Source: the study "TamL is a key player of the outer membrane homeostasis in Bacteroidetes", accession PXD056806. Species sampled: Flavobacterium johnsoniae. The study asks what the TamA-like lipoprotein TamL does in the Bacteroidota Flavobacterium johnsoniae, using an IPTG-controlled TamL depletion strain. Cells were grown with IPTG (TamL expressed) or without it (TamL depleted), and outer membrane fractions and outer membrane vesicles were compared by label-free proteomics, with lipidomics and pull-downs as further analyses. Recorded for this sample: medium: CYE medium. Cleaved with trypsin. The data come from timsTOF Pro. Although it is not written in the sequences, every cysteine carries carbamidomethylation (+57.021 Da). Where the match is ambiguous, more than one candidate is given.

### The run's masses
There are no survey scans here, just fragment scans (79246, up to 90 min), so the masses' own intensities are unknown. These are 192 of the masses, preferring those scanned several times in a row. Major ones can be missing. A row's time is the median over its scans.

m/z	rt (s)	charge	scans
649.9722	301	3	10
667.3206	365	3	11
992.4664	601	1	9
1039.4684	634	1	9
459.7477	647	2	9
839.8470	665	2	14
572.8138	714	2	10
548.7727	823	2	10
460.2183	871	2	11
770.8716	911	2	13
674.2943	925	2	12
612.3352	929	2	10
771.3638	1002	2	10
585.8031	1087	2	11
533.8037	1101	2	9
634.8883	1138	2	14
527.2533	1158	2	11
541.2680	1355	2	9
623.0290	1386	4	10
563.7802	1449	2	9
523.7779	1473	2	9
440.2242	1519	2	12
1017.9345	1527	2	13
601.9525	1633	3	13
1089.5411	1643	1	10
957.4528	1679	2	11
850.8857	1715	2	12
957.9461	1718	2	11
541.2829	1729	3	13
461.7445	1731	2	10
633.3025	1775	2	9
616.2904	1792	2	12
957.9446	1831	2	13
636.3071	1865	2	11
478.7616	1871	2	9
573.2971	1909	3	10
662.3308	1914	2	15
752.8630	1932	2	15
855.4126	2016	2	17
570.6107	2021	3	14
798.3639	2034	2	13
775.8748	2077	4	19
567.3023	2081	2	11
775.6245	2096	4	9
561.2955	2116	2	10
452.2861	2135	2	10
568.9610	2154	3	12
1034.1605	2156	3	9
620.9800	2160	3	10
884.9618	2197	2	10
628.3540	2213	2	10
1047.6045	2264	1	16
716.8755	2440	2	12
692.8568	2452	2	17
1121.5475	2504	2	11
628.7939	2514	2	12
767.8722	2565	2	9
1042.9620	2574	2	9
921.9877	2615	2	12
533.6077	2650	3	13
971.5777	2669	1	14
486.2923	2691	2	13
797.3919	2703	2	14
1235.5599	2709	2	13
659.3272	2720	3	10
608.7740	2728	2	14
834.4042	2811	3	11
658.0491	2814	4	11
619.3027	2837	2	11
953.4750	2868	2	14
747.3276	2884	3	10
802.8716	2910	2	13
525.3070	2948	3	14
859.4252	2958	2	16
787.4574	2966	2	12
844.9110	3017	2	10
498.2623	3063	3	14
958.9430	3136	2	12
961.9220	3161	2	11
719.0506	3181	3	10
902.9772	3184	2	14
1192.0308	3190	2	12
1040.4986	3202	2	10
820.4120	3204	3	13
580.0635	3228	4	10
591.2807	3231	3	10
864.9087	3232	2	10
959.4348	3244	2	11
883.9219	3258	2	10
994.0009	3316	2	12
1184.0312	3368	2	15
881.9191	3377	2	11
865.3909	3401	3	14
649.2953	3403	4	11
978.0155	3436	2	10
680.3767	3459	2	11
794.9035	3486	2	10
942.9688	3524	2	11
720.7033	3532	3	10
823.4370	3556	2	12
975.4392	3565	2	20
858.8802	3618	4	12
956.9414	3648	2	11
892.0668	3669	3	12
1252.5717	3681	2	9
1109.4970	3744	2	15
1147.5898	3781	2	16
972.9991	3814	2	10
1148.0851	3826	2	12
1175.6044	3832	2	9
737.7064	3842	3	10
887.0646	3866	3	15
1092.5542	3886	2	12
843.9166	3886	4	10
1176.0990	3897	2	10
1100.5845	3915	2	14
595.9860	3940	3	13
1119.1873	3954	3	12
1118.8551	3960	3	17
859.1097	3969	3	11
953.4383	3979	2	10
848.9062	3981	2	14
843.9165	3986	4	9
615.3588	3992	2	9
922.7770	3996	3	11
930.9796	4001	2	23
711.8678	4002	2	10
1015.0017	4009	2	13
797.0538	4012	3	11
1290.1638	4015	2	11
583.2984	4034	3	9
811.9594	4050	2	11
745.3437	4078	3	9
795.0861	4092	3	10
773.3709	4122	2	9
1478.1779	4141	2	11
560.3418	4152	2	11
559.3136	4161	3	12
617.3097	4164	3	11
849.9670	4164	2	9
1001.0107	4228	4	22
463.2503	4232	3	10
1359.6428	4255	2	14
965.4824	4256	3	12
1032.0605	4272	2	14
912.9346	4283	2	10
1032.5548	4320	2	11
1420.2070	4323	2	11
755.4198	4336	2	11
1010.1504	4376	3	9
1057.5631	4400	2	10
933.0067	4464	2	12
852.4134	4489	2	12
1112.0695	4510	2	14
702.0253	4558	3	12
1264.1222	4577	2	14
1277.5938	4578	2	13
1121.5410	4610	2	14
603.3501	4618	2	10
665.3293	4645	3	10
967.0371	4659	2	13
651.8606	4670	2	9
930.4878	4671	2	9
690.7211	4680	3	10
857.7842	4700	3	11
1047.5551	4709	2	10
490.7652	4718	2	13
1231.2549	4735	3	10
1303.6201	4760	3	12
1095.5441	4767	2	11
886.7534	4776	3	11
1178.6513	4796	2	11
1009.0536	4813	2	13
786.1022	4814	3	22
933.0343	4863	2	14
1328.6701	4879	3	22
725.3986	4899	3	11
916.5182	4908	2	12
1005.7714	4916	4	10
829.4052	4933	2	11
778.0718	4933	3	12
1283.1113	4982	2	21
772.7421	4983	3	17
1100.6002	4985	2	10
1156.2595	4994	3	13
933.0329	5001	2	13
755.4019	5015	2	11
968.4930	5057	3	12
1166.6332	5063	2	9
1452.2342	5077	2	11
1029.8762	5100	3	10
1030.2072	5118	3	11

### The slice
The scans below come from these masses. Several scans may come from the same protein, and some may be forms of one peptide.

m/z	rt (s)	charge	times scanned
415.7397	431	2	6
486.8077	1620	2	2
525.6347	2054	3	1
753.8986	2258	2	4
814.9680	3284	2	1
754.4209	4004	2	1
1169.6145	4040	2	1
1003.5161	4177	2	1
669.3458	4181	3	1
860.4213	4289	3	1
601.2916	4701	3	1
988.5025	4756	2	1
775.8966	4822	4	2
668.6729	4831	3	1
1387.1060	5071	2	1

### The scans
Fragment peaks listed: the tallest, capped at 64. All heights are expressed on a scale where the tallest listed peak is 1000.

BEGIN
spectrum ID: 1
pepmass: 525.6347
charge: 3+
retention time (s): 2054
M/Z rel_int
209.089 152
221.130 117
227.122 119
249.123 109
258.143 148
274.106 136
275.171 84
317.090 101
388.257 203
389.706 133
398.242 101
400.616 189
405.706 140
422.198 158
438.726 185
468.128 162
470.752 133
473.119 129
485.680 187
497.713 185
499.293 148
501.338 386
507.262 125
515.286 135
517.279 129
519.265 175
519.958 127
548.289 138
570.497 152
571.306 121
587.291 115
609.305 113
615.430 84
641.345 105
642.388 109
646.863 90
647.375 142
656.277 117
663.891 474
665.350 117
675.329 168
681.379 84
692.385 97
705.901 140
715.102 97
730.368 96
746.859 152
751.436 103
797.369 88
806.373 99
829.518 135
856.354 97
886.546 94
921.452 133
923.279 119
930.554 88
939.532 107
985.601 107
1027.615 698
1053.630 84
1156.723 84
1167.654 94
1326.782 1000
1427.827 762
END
Ions assigned:
1326.782: y12
1427.827: y13
1027.615: y9
663.891: y12^2
501.338: y4
388.257: y3
422.198: b8-NH3^2
258.143: y2-NH3
705.901: b13-H2O^2
548.289: b5
829.518: y7
519.958: p-NH3^3
221.130: a2
249.123: b2
930.554: y8
275.171: y2
ID: FTGNKPTNTILIQK
Probability: 99%

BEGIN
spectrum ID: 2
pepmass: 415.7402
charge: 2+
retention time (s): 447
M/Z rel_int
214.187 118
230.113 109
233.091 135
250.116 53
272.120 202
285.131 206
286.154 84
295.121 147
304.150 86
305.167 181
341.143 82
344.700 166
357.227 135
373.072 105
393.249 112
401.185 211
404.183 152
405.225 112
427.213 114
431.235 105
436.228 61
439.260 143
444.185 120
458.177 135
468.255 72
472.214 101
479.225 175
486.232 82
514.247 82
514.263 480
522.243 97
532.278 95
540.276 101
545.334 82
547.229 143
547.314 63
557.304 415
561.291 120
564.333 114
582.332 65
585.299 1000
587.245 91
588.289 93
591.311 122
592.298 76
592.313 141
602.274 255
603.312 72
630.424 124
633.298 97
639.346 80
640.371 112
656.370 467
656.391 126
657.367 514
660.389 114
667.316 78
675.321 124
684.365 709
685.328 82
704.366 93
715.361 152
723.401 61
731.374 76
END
Ions assigned: -
ID: unassigned

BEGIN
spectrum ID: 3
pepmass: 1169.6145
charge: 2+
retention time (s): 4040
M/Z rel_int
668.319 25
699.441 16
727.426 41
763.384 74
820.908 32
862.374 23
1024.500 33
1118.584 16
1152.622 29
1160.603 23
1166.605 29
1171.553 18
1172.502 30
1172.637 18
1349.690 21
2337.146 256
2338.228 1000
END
Ions assigned:
2338.228: p
727.426: b7
1152.622: b10
1160.603: p-H2O^2
1349.690: y12
699.441: a7
ID: KPTLSSLYVYPLDNATVNQSK
Probability: 60%
Also possible: other, 40%

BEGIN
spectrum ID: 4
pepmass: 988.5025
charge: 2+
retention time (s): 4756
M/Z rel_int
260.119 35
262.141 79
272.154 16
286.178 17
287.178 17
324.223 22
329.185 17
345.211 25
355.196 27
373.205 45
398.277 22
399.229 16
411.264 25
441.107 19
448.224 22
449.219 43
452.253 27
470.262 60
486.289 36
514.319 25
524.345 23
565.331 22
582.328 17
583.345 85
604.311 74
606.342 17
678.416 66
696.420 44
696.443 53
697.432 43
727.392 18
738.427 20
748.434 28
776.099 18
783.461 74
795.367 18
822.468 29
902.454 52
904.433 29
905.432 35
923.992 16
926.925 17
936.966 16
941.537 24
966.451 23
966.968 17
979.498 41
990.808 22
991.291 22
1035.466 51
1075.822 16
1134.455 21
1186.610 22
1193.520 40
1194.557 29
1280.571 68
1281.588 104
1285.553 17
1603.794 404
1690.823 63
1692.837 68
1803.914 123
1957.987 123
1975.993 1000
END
Ions assigned:
1975.993: p
1603.794: y14
1803.914: y16
583.345: b6
262.141: y2
783.461: b8
604.311: y5
1280.571: y11
678.416: b7-H2O
1690.823: y15
470.262: b5
902.454: y16^2
1035.466: y8
373.205: b4
696.420: b7
979.498: p-H2O^2
1193.520: y10
822.468: b9-H2O
904.433: y7
452.253: b5-H2O
355.196: b4-H2O
345.211: a4
941.537: b10
448.224: y3
1186.610: b12
565.331: b6-H2O
286.178: b3
ID: TALSPIISGTMNWGVWDK
Probability: 99%

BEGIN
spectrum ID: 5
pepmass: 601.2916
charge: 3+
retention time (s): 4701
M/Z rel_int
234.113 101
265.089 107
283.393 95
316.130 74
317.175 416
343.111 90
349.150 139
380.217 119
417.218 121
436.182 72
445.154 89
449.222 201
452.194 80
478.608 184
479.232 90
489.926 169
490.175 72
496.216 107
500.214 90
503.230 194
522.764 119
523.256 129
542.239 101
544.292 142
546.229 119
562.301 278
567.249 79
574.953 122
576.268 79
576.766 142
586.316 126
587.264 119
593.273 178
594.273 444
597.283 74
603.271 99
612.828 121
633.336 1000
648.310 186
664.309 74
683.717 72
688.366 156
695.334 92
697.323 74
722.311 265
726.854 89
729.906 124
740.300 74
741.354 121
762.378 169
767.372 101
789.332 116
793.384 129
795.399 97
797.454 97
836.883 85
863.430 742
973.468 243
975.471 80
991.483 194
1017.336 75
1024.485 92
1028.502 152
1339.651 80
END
Ions assigned:
633.336: y6
863.430: y8
317.175: y6^2
562.301: y5
973.468: y9-H2O
449.222: y4
991.483: y9
593.273: b5
762.378: y7
349.150: int. SNF
523.256: y10-NH3^2
522.764: y10-H2O^2
496.216: int. SNFF
726.854: y13-H2O^2
ID: LMSNFFAQTEALMNGK
Probability: 90%

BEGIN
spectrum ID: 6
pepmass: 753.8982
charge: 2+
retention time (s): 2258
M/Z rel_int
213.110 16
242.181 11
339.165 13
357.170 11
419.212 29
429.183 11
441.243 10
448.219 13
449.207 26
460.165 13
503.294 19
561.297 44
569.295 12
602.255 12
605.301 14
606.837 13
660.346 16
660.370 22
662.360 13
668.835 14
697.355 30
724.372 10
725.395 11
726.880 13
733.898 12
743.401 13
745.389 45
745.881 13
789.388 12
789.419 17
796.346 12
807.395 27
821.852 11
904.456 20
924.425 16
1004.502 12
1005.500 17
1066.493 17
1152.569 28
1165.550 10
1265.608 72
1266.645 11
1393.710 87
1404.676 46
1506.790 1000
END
Ions assigned:
1506.790: p
1393.710: y12
1265.608: y11
745.389: p-NH3^2
561.297: y5
697.355: y12^2
660.370: y6
503.294: b4
789.419: y7
448.219: y4
1004.502: y9
242.181: b2
ID: IKNFTNEVISGER
Probability: 99%

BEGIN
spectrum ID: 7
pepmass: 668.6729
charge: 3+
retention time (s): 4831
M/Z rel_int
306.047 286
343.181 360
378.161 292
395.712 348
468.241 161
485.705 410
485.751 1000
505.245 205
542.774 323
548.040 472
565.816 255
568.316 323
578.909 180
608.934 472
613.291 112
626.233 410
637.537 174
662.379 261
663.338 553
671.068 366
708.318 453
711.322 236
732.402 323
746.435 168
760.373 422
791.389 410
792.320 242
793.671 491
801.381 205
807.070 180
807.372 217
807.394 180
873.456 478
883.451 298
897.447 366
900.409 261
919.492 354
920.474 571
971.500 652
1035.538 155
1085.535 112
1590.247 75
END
Ions assigned:
485.751: y8^2
920.474: b8
873.456: y7
708.318: b6
760.373: y6
542.774: y9^2
807.394: b7
613.291: y5
ID: DSKTEFVINPIFFGFDK
Probability: 90%

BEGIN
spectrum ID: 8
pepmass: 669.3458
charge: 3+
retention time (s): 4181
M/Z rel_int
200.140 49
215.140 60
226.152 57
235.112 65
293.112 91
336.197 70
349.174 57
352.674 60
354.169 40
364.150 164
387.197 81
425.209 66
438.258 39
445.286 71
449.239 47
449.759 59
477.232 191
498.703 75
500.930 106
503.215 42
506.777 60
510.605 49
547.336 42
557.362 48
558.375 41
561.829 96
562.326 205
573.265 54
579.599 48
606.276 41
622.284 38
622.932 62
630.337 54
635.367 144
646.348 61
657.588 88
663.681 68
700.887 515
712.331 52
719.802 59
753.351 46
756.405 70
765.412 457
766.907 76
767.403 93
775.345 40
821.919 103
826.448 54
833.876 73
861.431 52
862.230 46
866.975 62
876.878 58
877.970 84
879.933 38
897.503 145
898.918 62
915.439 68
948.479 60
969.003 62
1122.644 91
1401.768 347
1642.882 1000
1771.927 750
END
Ions assigned:
1642.882: y14
1771.927: y15
700.887: y12^2
765.412: y13^2
477.232: b4
364.150: b3
897.503: y8
635.367: y11^2
561.829: y10^2
293.112: int. YE
1122.644: y10
877.970: y15-NH3^2
756.405: y13-H2O^2
663.681: p-NH3^3
235.112: b2
557.362: y5
449.239: a4
503.215: int. EIEM
606.276: b5
879.933: b15^2
ID: AYEIEMFPKPNELPVTK
Probability: 99%

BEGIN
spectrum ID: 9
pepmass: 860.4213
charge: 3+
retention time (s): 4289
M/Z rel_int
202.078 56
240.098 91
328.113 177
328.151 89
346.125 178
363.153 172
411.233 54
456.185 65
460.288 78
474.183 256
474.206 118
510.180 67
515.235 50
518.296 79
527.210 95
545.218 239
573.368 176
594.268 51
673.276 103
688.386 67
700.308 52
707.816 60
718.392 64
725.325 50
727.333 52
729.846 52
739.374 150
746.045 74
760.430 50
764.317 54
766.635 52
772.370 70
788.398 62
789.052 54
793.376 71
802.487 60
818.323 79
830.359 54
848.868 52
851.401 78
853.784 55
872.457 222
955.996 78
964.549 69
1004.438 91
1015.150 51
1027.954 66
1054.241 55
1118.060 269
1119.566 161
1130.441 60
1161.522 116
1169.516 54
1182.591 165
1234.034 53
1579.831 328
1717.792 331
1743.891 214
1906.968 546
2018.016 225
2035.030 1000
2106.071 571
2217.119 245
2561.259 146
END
Ions assigned:
2035.030: y17
2106.071: y18
1906.968: y16
474.183: b4
2217.119: y19-NH3
545.218: b5
2018.016: y17-NH3
872.457: y15^2
1743.891: y15
346.125: b3
328.113: b3-H2O
573.368: y5
474.206: int. YYF
673.276: b6
527.210: b5-H2O
518.296: y9^2
818.323: b7-H2O
460.288: y4
964.549: y8
788.398: y20^3
ID: DTEQAQYYFVQGNAYLDLANKK
Probability: 90%

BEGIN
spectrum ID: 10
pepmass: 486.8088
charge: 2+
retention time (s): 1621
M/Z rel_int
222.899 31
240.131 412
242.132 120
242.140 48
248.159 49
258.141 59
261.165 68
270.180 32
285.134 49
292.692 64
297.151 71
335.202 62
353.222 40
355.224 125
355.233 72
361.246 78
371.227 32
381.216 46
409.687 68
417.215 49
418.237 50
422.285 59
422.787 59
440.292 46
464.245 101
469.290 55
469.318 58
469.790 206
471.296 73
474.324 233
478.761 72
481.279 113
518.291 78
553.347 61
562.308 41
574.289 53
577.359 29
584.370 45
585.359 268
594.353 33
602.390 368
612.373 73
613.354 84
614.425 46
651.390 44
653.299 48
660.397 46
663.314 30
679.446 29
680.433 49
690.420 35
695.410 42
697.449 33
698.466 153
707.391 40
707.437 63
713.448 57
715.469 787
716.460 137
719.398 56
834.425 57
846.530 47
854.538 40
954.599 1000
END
Ions assigned:
715.469: y6
240.131: b2-H2O
602.390: y5
585.359: y5-NH3
474.324: y4
481.279: b4-H2O
361.246: y3
612.373: b5
355.233: int. LQL
292.692: y5-H2O^2
707.437: b6-H2O
258.141: b2
422.787: y7^2 13C
422.285: y7^2
248.159: y2
584.370: y5-H2O
353.222: b3-H2O
594.353: b5-H2O
697.449: y6-H2O
371.227: b3
ID: EKLQLITK
Probability: 99%

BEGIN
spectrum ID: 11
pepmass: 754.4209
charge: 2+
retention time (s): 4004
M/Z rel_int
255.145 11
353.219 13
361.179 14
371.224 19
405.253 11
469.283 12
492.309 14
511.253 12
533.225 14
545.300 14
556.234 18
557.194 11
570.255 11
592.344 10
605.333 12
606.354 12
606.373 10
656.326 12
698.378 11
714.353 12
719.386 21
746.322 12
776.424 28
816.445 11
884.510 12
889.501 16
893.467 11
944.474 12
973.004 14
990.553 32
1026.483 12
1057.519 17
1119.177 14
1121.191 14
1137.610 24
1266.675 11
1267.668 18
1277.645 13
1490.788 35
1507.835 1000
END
Ions assigned:
1507.835: p
990.553: y10
776.424: y8
1137.610: y11
719.386: y7
371.224: b3
889.501: y9
353.219: b3-H2O
1266.675: y12
ID: KIEFTIGDSLSGIK
Probability: 90%

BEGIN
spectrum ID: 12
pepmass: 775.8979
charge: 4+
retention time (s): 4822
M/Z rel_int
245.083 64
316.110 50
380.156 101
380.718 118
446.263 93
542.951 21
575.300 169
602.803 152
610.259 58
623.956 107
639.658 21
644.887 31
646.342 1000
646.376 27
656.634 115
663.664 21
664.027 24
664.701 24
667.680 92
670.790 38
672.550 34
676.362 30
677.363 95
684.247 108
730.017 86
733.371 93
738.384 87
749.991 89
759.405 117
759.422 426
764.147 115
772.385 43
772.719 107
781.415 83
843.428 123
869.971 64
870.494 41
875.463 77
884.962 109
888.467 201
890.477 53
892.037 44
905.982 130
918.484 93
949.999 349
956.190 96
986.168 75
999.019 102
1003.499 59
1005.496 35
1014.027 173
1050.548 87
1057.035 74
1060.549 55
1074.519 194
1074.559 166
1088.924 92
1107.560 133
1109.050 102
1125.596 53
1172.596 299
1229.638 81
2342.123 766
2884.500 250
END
Ions assigned:
646.342: y6
2342.123: b20
759.422: y7
949.999: b16^2
2884.500: y25
888.467: y8
1074.519: y10
1014.027: b17^2
575.300: y5
446.263: y4
738.384: b19^3
875.463: b15-H2O^2
1003.499: y9
772.385: y14^2
1005.496: b17-NH3^2
676.362: b17^3
ID: TDYVDLFLLHRPSPLMQADEIAEAVEK
Probability: 90%

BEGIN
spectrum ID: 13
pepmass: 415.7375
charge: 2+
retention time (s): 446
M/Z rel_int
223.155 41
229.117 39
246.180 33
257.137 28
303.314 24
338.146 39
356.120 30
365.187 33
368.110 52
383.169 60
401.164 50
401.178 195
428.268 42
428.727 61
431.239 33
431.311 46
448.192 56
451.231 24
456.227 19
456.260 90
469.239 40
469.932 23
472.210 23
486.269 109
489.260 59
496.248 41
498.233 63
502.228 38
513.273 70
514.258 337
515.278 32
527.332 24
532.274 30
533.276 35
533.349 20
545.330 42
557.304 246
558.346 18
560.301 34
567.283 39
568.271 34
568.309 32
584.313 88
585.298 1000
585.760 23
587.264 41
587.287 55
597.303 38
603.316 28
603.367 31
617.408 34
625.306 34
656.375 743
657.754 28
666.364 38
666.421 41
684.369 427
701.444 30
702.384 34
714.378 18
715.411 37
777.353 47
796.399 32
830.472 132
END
Ions assigned:
585.298: b5
656.375: a6
684.369: b6
514.258: b4
557.304: a5
401.178: b3
830.472: p
486.269: a4
456.260: int. RDLA
383.169: b3-H2O
545.330: y5
496.248: b4-H2O
229.117: int. DL
567.283: b5-H2O
666.364: b6-H2O
568.271: b5-NH3
246.180: y2
ID: ERDLAVK
Probability: 90%

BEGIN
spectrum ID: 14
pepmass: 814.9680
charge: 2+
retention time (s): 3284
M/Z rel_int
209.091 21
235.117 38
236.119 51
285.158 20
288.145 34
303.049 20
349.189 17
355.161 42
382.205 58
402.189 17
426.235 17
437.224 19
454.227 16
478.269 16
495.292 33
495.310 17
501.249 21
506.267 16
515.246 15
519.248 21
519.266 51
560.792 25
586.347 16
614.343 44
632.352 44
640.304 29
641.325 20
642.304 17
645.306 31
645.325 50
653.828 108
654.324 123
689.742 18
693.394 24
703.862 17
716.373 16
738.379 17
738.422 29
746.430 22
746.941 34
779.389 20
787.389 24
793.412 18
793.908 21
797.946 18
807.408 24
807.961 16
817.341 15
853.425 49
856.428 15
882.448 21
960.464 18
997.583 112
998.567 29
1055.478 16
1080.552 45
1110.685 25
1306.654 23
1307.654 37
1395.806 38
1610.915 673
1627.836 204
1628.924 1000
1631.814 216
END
Ions assigned:
1628.924: p
997.583: y10
519.266: b5
632.352: b6
614.343: b6-H2O
235.117: b2
288.145: b3-H2O
1110.685: y11
746.430: y15^2
501.249: b5-H2O
402.189: b4-H2O
ID: HPANVIPIAGTVNVAR
Probability: 90%

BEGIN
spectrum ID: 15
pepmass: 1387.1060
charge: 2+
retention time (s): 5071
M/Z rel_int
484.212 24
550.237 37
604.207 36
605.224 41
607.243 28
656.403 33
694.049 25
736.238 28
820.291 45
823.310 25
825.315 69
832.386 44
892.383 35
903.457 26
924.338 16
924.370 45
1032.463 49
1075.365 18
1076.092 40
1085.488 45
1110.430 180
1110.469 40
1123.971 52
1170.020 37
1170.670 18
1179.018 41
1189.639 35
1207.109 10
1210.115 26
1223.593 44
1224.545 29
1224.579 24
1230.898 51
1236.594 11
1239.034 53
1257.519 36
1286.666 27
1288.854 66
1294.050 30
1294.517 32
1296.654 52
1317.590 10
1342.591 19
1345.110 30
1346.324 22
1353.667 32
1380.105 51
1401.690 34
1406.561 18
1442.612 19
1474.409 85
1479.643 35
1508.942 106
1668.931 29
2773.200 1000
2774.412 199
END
Ions assigned:
2773.200: p
1110.430: y10
924.370: y9
832.386: b14^2
1479.643: b12
607.243: y6
823.310: y8
1342.591: b23^2
ID: AVELDMDKEDWFAIWTESMGDDVA
Probability: 90%

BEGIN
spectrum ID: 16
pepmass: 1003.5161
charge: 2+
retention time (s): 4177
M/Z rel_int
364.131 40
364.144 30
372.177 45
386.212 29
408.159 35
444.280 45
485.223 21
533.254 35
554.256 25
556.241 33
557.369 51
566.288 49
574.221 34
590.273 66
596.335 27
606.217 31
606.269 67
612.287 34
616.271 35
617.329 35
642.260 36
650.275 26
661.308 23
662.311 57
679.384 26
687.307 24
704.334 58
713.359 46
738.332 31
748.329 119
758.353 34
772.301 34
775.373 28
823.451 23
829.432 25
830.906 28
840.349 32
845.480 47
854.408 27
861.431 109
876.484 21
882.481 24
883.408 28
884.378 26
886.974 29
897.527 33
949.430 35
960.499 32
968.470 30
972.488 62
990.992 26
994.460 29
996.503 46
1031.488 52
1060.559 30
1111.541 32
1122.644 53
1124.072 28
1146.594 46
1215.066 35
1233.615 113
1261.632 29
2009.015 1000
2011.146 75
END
The same neutral mass as scan 8, at another charge and at about the same time. The peaks in common include scan 8's b3, b5, y5 and y10.
Ions assigned:
606.269: b5
1122.644: y10
557.369: y5
444.280: y4
364.144: b3
884.378: b7
ID: AYEIEMFPKPNELPVTK
Probability: 90%
Apparently also in the isolation window: GFANSNLASSVVLSAGM(+15.99)NPR (2+), giving y3 386.212, b7 704.334, b10 949.430, y12 1233.615

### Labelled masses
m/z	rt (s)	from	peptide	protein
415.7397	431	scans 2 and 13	ERDLAVK	Tetratricopeptide TPR_2 repeat protein (A5FGQ1)
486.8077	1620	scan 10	EKLQLITK	Predicted oxidoreductase (A0A1M5S2R3)
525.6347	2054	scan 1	FTGNKPTNTILIQK	pgi
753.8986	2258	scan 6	IKNFTNEVISGER	pgi
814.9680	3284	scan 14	HPANVIPIAGTVNVAR	Predicted oxidoreductase (A0A1M5S2R3)
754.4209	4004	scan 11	KIEFTIGDSLSGIK	Peptidase family M23 (A0A1M5KK64)
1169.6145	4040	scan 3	KPTLSSLYVYPLDNATVNQSK (uncertain)	Peptidase family M23 (A0A1M5KK64), if the peptide is right
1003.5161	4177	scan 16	AYEIEMFPKPNELPVTK	a variant or close relative of Peptidase family M23 (A0A1M5KK64)
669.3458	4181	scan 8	AYEIEMFPKPNELPVTK	a variant or close relative of Peptidase family M23 (A0A1M5KK64)
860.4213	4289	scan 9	DTEQAQYYFVQGNAYLDLANKK	Tetratricopeptide TPR_2 repeat protein (A5FGQ1)
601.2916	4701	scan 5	LMSNFFAQTEALMNGK	pgi
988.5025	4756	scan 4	TALSPIISGTMNWGVWDK	Predicted oxidoreductase (A0A1M5S2R3)
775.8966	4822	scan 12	TDYVDLFLLHRPSPLMQADEIAEAVEK	Predicted oxidoreductase (A0A1M5S2R3)
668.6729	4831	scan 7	DSKTEFVINPIFFGFDK	Peptidase family M23 (A0A1M5KK64)
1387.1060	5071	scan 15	AVELDMDKEDWFAIWTESMGDDVA	Predicted oxidoreductase (A0A1M5S2R3)

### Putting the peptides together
- Scans 1, 5 and 6: 3 peptides of Glucose-6-phosphate isomerase (pgi, A5FLZ7). These scans cover residues 128-140, 420-435 and 463-476 of its 547 residues.
- Scans 4, 10, 12, 14 and 15: 5 peptides of Predicted oxidoreductase (SAMN05444388_109100, A0A1M5S2R3). These scans cover residues 4-21, 70-77, 114-140, 245-260 and 267-290 of its 290 residues.
- Scans 7, 8, 11 and 16: 3 peptides of Peptidase family M23 (SAMN05444388_103100, A0A1M5KK64) or of its close relatives. Scan 3 may belong here too.
- Scans 9 and 13: 2 peptides of Tetratricopeptide TPR_2 repeat protein (Fjoh_2585, A5FGQ1). These scans cover residues 56-77 and 208-214 of its 424 residues.